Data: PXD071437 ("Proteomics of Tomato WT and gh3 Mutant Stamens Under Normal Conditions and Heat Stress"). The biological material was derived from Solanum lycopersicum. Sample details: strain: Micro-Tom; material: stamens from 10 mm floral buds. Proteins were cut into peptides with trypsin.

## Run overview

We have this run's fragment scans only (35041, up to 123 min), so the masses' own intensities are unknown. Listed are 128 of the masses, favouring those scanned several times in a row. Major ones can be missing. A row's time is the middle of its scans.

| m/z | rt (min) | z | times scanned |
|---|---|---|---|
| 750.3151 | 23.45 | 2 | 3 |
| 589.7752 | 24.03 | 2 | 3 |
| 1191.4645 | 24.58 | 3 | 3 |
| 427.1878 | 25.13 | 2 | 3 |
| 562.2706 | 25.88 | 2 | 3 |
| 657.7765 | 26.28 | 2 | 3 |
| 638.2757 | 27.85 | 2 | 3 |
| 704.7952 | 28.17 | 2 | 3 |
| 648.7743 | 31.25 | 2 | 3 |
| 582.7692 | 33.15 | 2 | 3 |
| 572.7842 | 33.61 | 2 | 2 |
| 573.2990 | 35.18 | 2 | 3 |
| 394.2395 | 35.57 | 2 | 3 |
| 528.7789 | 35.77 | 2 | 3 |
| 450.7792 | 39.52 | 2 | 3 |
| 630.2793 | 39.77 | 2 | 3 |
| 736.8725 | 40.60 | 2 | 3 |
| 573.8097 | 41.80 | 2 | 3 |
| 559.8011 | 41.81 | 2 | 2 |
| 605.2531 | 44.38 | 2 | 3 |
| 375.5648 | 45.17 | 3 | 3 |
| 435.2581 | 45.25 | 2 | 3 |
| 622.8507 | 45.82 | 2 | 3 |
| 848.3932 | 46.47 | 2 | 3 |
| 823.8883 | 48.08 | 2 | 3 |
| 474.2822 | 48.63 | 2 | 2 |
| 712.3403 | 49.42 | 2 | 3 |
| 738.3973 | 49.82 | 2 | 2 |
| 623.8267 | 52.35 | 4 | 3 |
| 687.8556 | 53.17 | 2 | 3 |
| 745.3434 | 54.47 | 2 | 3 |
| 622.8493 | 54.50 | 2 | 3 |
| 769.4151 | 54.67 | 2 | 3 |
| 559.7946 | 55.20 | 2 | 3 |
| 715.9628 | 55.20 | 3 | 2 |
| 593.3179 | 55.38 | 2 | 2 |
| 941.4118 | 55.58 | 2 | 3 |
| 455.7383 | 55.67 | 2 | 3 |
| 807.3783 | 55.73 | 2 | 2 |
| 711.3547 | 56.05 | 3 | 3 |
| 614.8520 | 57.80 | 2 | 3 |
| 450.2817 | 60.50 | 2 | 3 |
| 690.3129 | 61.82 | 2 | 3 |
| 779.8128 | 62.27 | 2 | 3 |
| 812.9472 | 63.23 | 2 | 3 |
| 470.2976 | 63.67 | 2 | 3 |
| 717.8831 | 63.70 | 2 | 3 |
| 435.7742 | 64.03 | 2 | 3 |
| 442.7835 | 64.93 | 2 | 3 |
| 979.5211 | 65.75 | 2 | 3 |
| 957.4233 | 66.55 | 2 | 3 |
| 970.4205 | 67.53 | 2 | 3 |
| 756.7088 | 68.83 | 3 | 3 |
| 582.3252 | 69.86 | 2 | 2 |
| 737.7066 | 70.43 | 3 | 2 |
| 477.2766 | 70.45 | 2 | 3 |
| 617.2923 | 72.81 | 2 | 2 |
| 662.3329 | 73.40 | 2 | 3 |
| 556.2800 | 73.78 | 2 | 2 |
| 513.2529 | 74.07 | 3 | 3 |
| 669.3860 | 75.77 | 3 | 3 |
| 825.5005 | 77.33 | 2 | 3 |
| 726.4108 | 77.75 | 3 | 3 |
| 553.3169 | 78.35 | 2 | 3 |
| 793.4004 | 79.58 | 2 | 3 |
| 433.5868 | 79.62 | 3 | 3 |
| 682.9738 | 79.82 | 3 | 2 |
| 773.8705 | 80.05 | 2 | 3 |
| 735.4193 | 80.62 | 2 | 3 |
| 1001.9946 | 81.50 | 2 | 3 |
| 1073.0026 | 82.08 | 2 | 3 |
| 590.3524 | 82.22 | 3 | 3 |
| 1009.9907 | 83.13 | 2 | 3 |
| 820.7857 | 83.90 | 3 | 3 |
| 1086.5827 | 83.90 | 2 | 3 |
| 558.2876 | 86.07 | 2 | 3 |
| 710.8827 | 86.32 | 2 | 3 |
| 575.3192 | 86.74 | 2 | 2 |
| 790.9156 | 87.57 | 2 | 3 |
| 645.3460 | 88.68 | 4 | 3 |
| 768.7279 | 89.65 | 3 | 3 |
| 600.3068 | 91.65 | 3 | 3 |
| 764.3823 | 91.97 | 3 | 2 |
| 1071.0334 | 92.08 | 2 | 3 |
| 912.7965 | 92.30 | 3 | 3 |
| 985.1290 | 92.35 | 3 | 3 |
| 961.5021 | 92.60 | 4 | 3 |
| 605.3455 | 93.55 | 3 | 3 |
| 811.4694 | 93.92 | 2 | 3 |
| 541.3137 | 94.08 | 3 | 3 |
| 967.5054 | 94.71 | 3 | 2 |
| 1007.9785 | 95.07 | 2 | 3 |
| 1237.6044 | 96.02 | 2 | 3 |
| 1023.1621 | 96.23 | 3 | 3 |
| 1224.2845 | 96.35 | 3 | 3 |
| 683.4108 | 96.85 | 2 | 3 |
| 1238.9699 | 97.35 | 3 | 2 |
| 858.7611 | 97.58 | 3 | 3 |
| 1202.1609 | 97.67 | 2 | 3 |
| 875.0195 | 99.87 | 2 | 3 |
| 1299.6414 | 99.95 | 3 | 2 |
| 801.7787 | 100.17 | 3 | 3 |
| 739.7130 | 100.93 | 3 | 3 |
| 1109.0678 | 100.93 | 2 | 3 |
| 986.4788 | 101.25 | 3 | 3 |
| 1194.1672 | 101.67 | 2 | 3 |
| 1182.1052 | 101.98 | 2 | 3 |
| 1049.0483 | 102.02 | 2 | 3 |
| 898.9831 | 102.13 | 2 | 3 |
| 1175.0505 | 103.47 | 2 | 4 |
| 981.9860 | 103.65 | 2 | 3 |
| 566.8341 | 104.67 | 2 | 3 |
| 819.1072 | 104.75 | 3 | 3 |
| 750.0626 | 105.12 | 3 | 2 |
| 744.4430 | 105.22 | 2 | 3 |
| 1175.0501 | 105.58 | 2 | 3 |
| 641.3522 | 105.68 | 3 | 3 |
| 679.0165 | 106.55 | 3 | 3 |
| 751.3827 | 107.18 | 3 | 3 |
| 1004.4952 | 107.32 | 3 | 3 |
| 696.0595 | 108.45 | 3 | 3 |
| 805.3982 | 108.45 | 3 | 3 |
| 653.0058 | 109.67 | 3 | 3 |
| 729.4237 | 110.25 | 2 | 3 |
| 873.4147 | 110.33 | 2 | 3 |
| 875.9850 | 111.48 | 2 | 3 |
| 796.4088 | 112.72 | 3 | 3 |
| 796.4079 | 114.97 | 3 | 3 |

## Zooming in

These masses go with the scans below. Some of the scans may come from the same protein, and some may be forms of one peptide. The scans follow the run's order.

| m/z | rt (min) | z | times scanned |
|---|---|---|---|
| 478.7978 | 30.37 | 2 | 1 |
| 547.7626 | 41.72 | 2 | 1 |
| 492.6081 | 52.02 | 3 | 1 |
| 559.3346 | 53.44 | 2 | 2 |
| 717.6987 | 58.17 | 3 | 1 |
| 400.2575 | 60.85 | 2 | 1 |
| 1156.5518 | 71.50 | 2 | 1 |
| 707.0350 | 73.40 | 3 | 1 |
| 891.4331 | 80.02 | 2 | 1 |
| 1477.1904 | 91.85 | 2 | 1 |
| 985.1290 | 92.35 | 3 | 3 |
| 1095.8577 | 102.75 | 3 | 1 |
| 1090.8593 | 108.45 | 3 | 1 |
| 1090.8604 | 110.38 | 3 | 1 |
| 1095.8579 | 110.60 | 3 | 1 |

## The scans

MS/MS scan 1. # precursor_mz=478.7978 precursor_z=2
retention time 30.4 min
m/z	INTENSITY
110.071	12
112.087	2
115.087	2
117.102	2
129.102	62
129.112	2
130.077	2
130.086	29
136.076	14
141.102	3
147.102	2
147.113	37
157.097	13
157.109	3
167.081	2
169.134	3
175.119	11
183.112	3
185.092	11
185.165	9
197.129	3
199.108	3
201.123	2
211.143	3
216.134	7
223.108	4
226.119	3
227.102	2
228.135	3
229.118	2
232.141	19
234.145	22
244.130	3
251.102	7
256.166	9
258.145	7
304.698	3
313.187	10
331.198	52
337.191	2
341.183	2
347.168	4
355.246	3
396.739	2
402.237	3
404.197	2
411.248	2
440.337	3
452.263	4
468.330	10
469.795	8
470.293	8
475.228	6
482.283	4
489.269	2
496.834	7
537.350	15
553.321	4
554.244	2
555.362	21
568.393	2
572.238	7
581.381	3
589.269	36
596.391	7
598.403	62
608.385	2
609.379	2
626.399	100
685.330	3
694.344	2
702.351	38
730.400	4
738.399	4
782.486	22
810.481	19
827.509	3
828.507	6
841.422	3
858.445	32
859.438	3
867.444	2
Identified fragments:
imm. R-NH3 112.087
y1-H2O+ 129.102
a1+ 129.112
y1-NH3+ 130.086
y1+ 147.113
int. PS-CO 157.097
int. PS-H2O 167.081
int. IS-H2O 183.112
int. PS 185.092
int. IS 201.123
y2-H2O+ 216.134
y2+ 234.145
b6-H2O++ 304.698
y3-H2O+ 313.187
y3+ 331.198
b3+ 355.246
b8-H2O++ 396.739
y4+ 402.237
a4+ 440.337
b4+ 468.330
prec-H2O++ 469.795
prec-H2O++ isotope 470.293
y5+ 489.269
b5-H2O+ 537.350
b5+ 555.362
a6+ 598.403
b6-H2O+ 608.385
b6-NH3+ 609.379
b6+ 626.399
a8+ 782.486
b8+ 810.481
Rank 1: RVVISAPSK - very high, 99%

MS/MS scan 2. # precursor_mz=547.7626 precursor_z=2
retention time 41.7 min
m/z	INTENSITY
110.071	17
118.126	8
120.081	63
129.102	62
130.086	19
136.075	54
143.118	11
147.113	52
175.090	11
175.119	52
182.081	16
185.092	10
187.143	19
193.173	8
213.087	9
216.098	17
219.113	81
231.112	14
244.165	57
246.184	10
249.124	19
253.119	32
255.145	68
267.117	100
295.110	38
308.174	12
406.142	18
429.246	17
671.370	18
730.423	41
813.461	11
Identified fragments: none made
Rank 1: no confident match

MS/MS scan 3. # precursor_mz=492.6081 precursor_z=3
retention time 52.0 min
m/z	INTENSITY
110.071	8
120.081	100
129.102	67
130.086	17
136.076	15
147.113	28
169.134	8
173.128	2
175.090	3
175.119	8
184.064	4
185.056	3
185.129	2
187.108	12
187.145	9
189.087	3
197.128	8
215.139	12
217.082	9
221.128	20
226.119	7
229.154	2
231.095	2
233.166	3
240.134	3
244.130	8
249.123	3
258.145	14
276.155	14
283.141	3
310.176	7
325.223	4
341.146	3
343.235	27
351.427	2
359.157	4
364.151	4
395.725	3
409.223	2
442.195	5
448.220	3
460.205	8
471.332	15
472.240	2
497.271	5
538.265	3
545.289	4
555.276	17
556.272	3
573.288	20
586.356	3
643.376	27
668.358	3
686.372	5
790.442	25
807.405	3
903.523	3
Identified fragments:
imm. F 120.081
y1-H2O+ 129.102
y1-NH3+ 130.086
y1+ 147.113
int. PV-CO 169.134
int. TL-CO 187.145
int. PV 197.128
int. TL 215.139
y2-NH3+ 229.154
int. DK 244.130
y3-H2O+ 325.223
b3-H2O+ 341.146
y3+ 343.235
b3+ 359.157
y7++ 395.725
b4-H2O+ 442.195
int. FGDK 448.220
b4+ 460.205
y4+ 471.332
a5+ 545.289
b5-H2O+ 555.276
b5+ 573.288
y5+ 586.356
y6+ 643.376
b6-H2O+ 668.358
b6+ 686.372
y7+ 790.442
y8+ 903.523
Rank 1: DDKTLLFGDKPVK - very high, 98%

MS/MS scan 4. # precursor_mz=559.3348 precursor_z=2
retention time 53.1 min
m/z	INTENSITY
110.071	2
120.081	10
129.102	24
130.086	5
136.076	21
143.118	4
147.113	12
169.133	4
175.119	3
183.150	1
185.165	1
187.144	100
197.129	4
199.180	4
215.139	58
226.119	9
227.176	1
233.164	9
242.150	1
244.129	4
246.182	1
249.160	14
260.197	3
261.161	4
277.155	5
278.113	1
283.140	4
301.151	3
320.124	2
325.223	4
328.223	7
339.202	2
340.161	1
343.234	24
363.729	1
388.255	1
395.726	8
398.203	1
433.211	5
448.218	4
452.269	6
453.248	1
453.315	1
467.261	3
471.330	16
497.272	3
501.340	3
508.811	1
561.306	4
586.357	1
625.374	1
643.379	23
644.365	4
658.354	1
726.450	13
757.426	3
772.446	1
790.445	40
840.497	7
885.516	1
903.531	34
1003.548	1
Relative to scan 3, the neutral mass is about 358.15 Da lighter. Recurring here: that scan's y1+, y3+, y4+, y5+, y6+, y7+, y7++ and y8+. Shifted by that mass: scan 3's b5+ to 215.139 (b2+ here), b6+ to 328.223 (b3+ here).
Identified fragments:
imm. F 120.081
y1-H2O+ 129.102
y1-NH3+ 130.086
y1+ 147.113
a2+ 187.144
b2-H2O+ 197.129
int. LL-CO 199.180
b2+ 215.139
int. LL 227.176
int. LF-CO 233.164
int. DK 244.129
y2+ 246.182
int. LF 261.161
int. GDK 301.151
int. FGD 320.124
y3-H2O+ 325.223
b3+ 328.223
y3+ 343.234
y7++ 395.726
int. GDKP 398.203
int. LFGD 433.211
int. FGDK 448.218
y8++ 452.269
y4+ 471.330
y9++ 508.811
y5+ 586.357
y6-H2O+ 625.374
y6+ 643.379
b7-H2O+ 757.426
y7+ 790.445
y8-H2O+ 885.516
y8+ 903.531
Rank 1: TLLFGDKPVK - very high, 99%

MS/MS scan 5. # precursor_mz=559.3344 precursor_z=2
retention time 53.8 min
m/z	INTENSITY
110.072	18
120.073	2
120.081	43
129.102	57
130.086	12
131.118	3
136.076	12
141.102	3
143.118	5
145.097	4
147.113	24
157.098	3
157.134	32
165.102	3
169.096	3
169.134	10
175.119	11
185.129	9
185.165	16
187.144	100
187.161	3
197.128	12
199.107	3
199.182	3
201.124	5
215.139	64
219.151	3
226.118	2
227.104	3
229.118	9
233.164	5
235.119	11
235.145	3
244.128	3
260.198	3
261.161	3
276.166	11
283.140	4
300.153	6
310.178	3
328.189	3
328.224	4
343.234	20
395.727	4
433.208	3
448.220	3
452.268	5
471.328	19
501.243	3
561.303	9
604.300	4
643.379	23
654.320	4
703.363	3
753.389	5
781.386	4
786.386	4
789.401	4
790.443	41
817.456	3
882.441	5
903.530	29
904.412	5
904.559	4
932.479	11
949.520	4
Same precursor as scan 4. Shared peaks include scan 4's y1+, y3+, y4+, y6+, y7+, y7++, y8+ and y8++.
Identified fragments:
imm. F 120.081
y1-H2O+ 129.102
y1-NH3+ 130.086
y1+ 147.113
a2+ 187.144
b2-H2O+ 197.128
b2+ 215.139
int. LF-CO 233.164
int. DK 244.128
int. LF 261.161
b3+ 328.224
y3+ 343.234
y7++ 395.727
int. LFGD 433.208
int. FGDK 448.220
y8++ 452.268
y4+ 471.328
y6+ 643.379
y7+ 790.443
y8+ 903.530
Rank 1: TLLFGDKPVK - very high, 99%

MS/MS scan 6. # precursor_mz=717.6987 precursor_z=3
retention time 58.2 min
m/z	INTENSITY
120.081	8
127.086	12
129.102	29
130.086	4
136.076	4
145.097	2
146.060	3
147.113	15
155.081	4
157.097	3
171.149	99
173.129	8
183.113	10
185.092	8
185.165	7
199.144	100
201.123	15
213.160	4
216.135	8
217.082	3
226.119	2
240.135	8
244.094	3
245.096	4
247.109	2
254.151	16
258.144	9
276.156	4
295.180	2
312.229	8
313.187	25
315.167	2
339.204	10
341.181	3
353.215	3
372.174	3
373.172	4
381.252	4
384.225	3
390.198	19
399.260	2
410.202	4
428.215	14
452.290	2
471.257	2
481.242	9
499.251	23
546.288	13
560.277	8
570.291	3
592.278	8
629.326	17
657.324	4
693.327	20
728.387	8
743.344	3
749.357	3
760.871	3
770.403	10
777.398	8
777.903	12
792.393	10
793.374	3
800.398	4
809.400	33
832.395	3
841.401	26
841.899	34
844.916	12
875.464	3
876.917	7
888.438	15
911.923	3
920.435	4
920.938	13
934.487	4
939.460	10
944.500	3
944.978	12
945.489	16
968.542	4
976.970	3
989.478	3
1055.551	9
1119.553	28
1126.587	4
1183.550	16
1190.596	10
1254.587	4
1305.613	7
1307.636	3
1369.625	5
Identified fragments:
imm. F 120.081
y1-H2O+ 129.102
y1-NH3+ 130.086
y1+ 147.113
int. GV 157.097
a2+ 171.149
int. IS-CO 173.129
int. IS-H2O 183.113
int. PS 185.092
int. VI-CO 185.165
b2+ 199.144
int. IS 201.123
int. VI 213.160
int. SK 216.135
int. NE 244.094
int. PM(+15.99) 245.096
int. VM(+15.99) 247.109
y2-H2O+ 258.144
y2+ 276.156
b3+ 312.229
int. PSK 313.187
int. KDA 315.167
y3-NH3+ 373.172
b4-H2O+ 381.252
int. APSK 384.225
y3+ 390.198
b4+ 399.260
int. PSKD 428.215
b5-H2O+ 452.290
y4-H2O+ 471.257
int. PSKDA 499.251
y5+ 546.288
y10-CH4SO++ 560.277
y10++ 592.278
y6-CH4SO+ 629.326
y6+ 693.327
y13++ 749.357
y7+ 792.393
y15-CH4SO++ 809.400
y15-H2O++ 832.395
y15++ 841.401
y15++ isotope 841.899
y16-CH4SO++ 844.916
y8-CH4SO+ 875.464
y16++ 876.917
y17-CH4SO++ 888.438
y17-NH3++ 911.923
y17++ 920.435
y8+ 939.460
y18-CH4SO++ 944.978
b10+ 968.542
y18++ 976.970
y10-CH4SO+ 1119.553
y10+ 1183.550
y11-CH4SO+ 1190.596
y11+ 1254.587
y12-CH4SO+ 1305.613
y12+ 1369.625
Rank 1: VVISAPSKDAPM(+15.99)FVM(+15.99)GVNEK - very high, 99%

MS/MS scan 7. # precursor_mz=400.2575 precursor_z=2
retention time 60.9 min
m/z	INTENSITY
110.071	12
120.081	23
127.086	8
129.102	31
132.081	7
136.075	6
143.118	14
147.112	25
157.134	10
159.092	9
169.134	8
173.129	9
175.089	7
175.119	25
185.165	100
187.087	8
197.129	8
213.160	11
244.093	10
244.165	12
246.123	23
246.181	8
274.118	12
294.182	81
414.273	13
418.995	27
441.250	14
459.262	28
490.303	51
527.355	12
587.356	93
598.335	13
Identified fragments:
imm. F 120.081
y1-H2O+ 129.102
y1+ 147.112
int. PV-CO 169.134
a2+ 185.165
int. PV 197.129
b2+ 213.160
y2+ 294.182
int. PPVF 441.250
y4+ 490.303
y5+ 587.356
Rank 1: VLPPVFK - low, 55%

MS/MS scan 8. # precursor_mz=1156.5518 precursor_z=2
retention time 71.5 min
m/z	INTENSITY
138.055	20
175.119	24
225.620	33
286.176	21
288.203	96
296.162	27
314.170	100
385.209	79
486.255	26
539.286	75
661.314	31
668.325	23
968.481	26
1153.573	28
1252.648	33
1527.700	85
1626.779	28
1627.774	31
Identified fragments:
y1+ 175.119
a3+ 286.176
y2+ 288.203
b3-H2O+ 296.162
b3+ 314.170
b4+ 385.209
b5+ 486.255
b6-H2O+ 539.286
y6+ 661.314
b7-H2O+ 668.325
y9+ 968.481
y11+ 1153.573
y12+ 1252.648
y14+ 1527.700
y15+ 1626.779
y15+ isotope 1627.774
Rank 1: (+42.01)-ASLATAEVC(+57.02)DVNAGHLSNGDLR - very high, 99%

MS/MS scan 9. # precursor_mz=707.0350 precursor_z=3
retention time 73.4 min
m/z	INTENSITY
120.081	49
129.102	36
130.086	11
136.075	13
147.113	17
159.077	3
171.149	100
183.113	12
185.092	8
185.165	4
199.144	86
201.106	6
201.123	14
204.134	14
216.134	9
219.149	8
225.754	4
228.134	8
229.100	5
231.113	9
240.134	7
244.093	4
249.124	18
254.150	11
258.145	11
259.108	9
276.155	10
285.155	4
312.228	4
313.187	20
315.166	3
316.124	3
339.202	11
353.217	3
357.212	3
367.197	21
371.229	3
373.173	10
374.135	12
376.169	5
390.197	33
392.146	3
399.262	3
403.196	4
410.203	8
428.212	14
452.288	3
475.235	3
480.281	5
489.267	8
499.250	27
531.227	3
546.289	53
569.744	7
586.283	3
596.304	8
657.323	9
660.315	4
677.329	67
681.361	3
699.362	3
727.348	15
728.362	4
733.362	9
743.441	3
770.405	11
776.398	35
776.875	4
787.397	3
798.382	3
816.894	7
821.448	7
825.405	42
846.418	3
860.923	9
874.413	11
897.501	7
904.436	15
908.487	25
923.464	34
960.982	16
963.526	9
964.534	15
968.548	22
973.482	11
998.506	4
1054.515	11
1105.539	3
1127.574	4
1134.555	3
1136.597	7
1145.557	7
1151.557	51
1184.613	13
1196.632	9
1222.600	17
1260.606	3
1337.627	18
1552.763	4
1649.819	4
Compared with scan 6, the neutral mass is about 31.99 Da lighter. Recurring here: that scan's b2+, b3+, b4+, b10+, y1+, y2+, y3+ and y5+. Shifted by that mass, divided by the ion's charge: that scan's y10+ to 1151.557, y11+ to 1222.600, y12+ to 1337.627, y13++ to 733.362, y15++ to 825.405.
Identified fragments:
imm. F 120.081
y1-H2O+ 129.102
y1-NH3+ 130.086
y1+ 147.113
int. SA 159.077
a2+ 171.149
int. IS-H2O 183.113
int. PS 185.092
b2+ 199.144
int. PM-CO 201.106
int. IS 201.123
int. SK 216.134
int. PM 229.100
int. NE 244.093
y2-H2O+ 258.145
y2+ 276.155
b3+ 312.228
int. PSK 313.187
int. KDA 315.166
int. VISA 371.229
y3-NH3+ 373.173
int. PMF 376.169
y3+ 390.197
b4+ 399.262
int. PSKD 428.212
b5-H2O+ 452.288
int. PMFV 475.235
y4+ 489.267
int. PSKDA 499.250
y5+ 546.289
int. PSKDAP 596.304
y12-H2O++ 660.315
y6+ 677.329
y13++ 733.362
y7+ 776.398
y14++ 776.875
y15-NH3++ 816.894
y15++ 825.405
y16++ 860.923
b9+ 897.501
y17++ 904.436
y8+ 923.464
y18++ 960.982
b10+ 968.548
y9+ 1054.515
y10+ 1151.557
b12+ 1196.632
y11+ 1222.600
y12+ 1337.627
y14+ 1552.763
y15+ 1649.819
Rank 1: VVISAPSKDAPMFVMGVNEK - very high, 99%

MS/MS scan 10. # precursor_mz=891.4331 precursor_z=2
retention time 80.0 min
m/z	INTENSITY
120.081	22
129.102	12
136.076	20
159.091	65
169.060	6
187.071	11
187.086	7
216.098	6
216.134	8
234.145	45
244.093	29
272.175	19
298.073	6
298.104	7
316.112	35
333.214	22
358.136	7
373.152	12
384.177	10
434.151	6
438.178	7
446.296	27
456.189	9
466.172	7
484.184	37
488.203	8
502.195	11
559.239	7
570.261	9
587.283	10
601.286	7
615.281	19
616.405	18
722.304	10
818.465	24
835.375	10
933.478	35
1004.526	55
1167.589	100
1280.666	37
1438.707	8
Identified fragments:
y1-H2O+ 129.102
imm. Y 136.076
imm. W 159.091
b2-H2O+ 169.060
b2+ 187.071
y2-H2O+ 216.134
y2+ 234.145
b3-H2O+ 298.104
b3+ 316.112
y3+ 333.214
int. GEW 373.152
y4+ 446.296
b4-H2O+ 484.184
b4+ 502.195
a5+ 587.283
b5+ 615.281
y6+ 616.405
y8+ 818.465
y9+ 933.478
y10+ 1004.526
y11+ 1167.589
y12+ 1280.666
Rank 1: EGEWLYADSDGILVSK - very high, 99%

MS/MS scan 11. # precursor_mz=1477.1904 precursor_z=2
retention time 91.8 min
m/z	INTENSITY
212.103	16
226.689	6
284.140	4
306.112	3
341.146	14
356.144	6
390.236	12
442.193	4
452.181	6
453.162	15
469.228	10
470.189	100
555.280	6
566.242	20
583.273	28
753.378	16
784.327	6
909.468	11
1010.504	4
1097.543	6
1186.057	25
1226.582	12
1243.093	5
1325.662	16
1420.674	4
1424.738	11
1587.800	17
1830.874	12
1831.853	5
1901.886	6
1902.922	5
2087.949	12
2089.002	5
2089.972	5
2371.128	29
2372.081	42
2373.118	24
Identified fragments:
b2+ 212.103
int. PW 284.140
b3+ 341.146
int. PEE 356.144
y3+ 390.236
a4+ 442.193
b4-H2O+ 452.181
b4-NH3+ 453.162
int. PEEI 469.228
b4+ 470.189
a5+ 555.280
b5-NH3+ 566.242
b5+ 583.273
y6+ 753.378
y8+ 909.468
y9+ 1010.504
y10+ 1097.543
y22++ 1186.057
y11+ 1226.582
y12+ 1325.662
y13+ 1424.738
y14+ 1587.800
y17+ 1830.874
y22+ 2371.128
Rank 1: NPEEIPWGEAGADYVVESTGVFTDKDK - very high, 99%

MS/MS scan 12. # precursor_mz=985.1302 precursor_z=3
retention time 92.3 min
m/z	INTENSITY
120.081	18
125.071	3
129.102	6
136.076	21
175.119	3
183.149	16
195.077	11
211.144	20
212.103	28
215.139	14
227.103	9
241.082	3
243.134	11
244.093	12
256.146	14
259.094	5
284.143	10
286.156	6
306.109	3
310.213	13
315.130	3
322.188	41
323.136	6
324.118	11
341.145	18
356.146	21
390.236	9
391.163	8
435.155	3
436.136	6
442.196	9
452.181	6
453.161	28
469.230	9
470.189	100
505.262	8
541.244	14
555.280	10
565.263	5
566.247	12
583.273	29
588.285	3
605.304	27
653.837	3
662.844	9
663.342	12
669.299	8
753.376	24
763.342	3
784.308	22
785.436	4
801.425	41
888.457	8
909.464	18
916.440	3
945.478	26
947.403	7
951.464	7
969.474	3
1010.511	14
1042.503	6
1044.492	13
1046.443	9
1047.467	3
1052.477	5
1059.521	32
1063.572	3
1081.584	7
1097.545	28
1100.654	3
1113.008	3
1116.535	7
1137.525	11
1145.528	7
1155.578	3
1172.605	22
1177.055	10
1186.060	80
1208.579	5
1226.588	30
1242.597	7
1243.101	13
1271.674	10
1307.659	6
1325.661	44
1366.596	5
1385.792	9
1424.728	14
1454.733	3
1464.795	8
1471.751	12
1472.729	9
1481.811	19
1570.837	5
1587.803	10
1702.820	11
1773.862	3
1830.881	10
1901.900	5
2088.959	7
The same neutral mass as scan 11, at another charge. The peaks in common include scan 11's y9+, y10+, y11+, y12+, y13+, y14+, y17+ and y22++.
Identified fragments:
imm. F 120.081
y1-H2O+ 129.102
imm. Y 136.076
int. IP-CO 183.149
b2-NH3+ 195.077
int. IP 211.144
b2+ 212.103
int. EI-CO 215.139
int. PE 227.103
int. EE-H2O 241.082
int. EI 243.134
int. GAD 244.093
int. EE 259.094
int. GEAG 315.130
b3-H2O+ 323.136
b3-NH3+ 324.118
b3+ 341.145
int. PEE 356.146
y3+ 390.236
a4+ 442.196
b4-H2O+ 452.181
b4-NH3+ 453.161
int. PEEI 469.230
b4+ 470.189
y4+ 505.262
int. PWGEA 541.244
a5+ 555.280
b5-H2O+ 565.263
b5-NH3+ 566.247
b5+ 583.273
y12++ 663.342
y6+ 753.376
y8+ 909.464
y18++ 951.464
y9+ 1010.511
y20++ 1044.492
b9+ 1052.477
y10+ 1097.545
y21++ 1137.525
y22-H2O++ 1177.055
y22++ 1186.060
y11-H2O+ 1208.579
y11+ 1226.588
y23++ 1242.597
y23++ isotope 1243.101
y12-H2O+ 1307.659
y12+ 1325.661
b13+ 1366.596
y13+ 1424.728
y14+ 1587.803
y15+ 1702.820
y16+ 1773.862
y17+ 1830.881
y18+ 1901.900
Rank 1: NPEEIPWGEAGADYVVESTGVFTDKDK - very high, 99%

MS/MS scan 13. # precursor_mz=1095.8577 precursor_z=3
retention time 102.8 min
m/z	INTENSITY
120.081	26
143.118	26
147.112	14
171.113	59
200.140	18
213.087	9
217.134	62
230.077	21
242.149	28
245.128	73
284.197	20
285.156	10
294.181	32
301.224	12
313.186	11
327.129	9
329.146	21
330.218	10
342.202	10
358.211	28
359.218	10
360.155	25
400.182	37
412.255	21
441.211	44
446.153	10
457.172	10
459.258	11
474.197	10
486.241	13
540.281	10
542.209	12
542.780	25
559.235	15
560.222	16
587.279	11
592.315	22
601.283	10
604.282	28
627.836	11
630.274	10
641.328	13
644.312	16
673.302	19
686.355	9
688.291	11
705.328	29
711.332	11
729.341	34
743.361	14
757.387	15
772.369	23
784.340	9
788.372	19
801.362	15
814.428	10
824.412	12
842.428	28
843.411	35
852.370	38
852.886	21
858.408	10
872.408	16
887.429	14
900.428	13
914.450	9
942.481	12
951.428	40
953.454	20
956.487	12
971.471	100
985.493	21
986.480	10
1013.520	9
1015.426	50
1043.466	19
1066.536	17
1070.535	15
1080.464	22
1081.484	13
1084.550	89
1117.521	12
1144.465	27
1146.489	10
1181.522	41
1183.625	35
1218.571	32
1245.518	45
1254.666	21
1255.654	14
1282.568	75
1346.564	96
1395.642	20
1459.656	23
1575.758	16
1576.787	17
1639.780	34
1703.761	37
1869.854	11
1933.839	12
Identified fragments:
imm. F 120.081
a2+ 143.118
y1+ 147.112
b2+ 171.113
int. DP 213.087
int. PF-CO 217.134
int. ND 230.077
int. LQ 242.149
int. PF 245.128
b3+ 284.197
int. AVN 285.156
y2+ 294.181
int. ALQ 313.186
int. NDP 327.129
int. VND 329.146
int. ELV 342.202
int. PFI 358.211
int. DPF 360.155
int. AVND 400.182
b4+ 412.255
y3+ 441.211
int. QSDD 446.153
int. PFIT 459.258
int. NDPF 474.197
y4-CH4SO+ 540.281
y4+ 604.282
y5-CH4SO+ 641.328
y5-NH3+ 688.291
y5+ 705.328
b7-H2O+ 711.332
b7+ 729.341
a8+ 814.428
b8-H2O+ 824.412
b8+ 842.428
y6+ 852.370
y7-CH4SO+ 951.428
b9-H2O+ 953.454
b9+ 971.471
y7+ 1015.426
y17-NH3++ 1043.466
b10-H2O+ 1066.536
y8-CH4SO+ 1080.464
b10+ 1084.550
y8+ 1144.465
y9-CH4SO+ 1181.522
b11+ 1183.625
y9+ 1245.518
b12+ 1254.666
y10-CH4SO+ 1282.568
y10+ 1346.564
y11-CH4SO+ 1395.642
y11+ 1459.656
y13-CH4SO+ 1639.780
y13+ 1703.761
Rank 1: VALQSDDIELVAVNDPFITTEYM(+15.99)TYM(+15.99)FK - very high, 99%

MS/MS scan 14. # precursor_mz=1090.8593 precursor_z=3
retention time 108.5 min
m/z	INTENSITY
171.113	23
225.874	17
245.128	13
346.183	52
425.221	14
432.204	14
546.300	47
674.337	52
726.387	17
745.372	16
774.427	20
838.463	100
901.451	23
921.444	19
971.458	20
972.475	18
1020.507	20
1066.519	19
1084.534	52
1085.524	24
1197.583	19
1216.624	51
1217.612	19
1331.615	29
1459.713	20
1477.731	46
Identified fragments:
b2+ 171.113
y3+ 425.221
b9+ 971.458
b10+ 1084.534
Rank 1: VALQSDDIELVAVNDPFITTEYM(+15.99)TYMFK as its M+1 isotope - low, 55%

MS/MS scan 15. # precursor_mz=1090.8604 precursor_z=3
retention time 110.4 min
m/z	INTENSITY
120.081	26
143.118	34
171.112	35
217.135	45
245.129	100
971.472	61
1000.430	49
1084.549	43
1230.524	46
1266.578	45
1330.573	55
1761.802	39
Identified fragments:
imm. F 120.081
a2+ 143.118
b2+ 171.112
int. PF-CO 217.135
int. PF 245.129
b9+ 971.472
b10+ 1084.549
y10-CH4SO+ 1266.578
y10+ 1330.573
Rank 1: VALQSDDIELVAVNDPFITTEYM(+15.99)TYMFK as its M+1 isotope - very low, 35%; else VALQSDDIELVAVNDPFITTEYMTYM(+15.99)FK as its M+1 isotope - very low, 20%
The peaks do not settle the modification site.

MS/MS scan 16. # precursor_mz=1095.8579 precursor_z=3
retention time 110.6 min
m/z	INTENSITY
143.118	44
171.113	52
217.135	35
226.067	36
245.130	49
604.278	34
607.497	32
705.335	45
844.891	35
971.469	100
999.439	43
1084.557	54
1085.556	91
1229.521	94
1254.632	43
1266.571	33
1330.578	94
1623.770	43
The same precursor as scan 13, but 8 min later. A modification may sit on another residue here, which would move the fragments between the two sites. The peaks in common include scan 13's b2+, b9+, b10+, y4+ and y5+.
Identified fragments:
a2+ 143.118
b2+ 171.113
y4+ 604.278
y5+ 705.335
b9+ 971.469
y7+ 999.439
b10+ 1084.557
y9+ 1229.521
y10-CH4SO+ 1266.571
y10+ 1330.578
Rank 1: VALQSDDIELVAVNDP(+15.99)FITTEYMTYM(+15.99)FK - high, 85%

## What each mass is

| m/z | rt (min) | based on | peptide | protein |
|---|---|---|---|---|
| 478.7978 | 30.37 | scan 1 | RVVISAPSK | Glyceraldehyde-3-phosphate dehydrogenase (A0A3Q7G9D1) |
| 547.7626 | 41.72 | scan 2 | not assigned | - |
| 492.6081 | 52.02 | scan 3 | DDKTLLFGDKPVK | Glyceraldehyde-3-phosphate dehydrogenase (A0A3Q7G9D1) |
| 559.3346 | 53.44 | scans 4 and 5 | TLLFGDKPVK | Glyceraldehyde-3-phosphate dehydrogenase (A0A3Q7G9D1) |
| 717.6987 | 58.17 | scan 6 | VVISAPSKDAPM(+15.99)FVM(+15.99)GVNEK | Glyceraldehyde-3-phosphate dehydrogenase (A0A3Q7G9D1) |
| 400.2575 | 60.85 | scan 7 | VLPPVFK (uncertain) | 4-hydroxy-4-methyl-2-oxoglutarate aldolase (A0A3Q7I9Q3), if the peptide is right |
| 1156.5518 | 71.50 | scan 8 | (+42.01)-ASLATAEVC(+57.02)DVNAGHLSNGDLR | 4-hydroxy-4-methyl-2-oxoglutarate aldolase (A0A3Q7I9Q3) |
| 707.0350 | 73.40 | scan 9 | VVISAPSKDAPMFVMGVNEK | Glyceraldehyde-3-phosphate dehydrogenase (A0A3Q7G9D1) |
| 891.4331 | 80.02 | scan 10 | EGEWLYADSDGILVSK | 4-hydroxy-4-methyl-2-oxoglutarate aldolase (A0A3Q7I9Q3) |
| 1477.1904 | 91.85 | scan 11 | NPEEIPWGEAGADYVVESTGVFTDKDK | Glyceraldehyde-3-phosphate dehydrogenase (A0A3Q7G9D1) |
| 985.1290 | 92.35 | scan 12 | NPEEIPWGEAGADYVVESTGVFTDKDK | Glyceraldehyde-3-phosphate dehydrogenase (A0A3Q7G9D1) |
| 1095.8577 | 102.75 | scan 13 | VALQSDDIELVAVNDPFITTEYM(+15.99)TYM(+15.99)FK | Glyceraldehyde-3-phosphate dehydrogenase (A0A3Q7G9D1) |
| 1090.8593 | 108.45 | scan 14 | VALQSDDIELVAVNDPFITTEYM(+15.99)TYMFK as its M+1 isotope (uncertain) | Glyceraldehyde-3-phosphate dehydrogenase (A0A3Q7G9D1), if the peptide is right |
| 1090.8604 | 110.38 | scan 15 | VALQSDDIELVAVNDPFITTEYM(+15.99)TYMFK as its M+1 isotope (only a guess) | Glyceraldehyde-3-phosphate dehydrogenase (A0A3Q7G9D1), if the peptide is right |
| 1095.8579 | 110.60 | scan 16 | VALQSDDIELVAVNDP(+15.99)FITTEYMTYM(+15.99)FK | Glyceraldehyde-3-phosphate dehydrogenase (A0A3Q7G9D1) |

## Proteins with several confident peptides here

- Scans 1, 3, 4, 5, 6, 9, 11, 12, 13 and 16: 6 peptides of Glyceraldehyde-3-phosphate dehydrogenase (LOC101249641, A0A3Q7G9D1). These scans cover residues 21-48, 65-77, 83-109 and 120-140 of its 337 residues. Scans 14 and 15 may belong here too.
- Scans 8 and 10: 2 peptides of 4-hydroxy-4-methyl-2-oxoglutarate aldolase (LOC101250931, A0A3Q7I9Q3). These scans cover residues 2-23 and 146-161 of its 166 residues. Scan 7 may belong here too.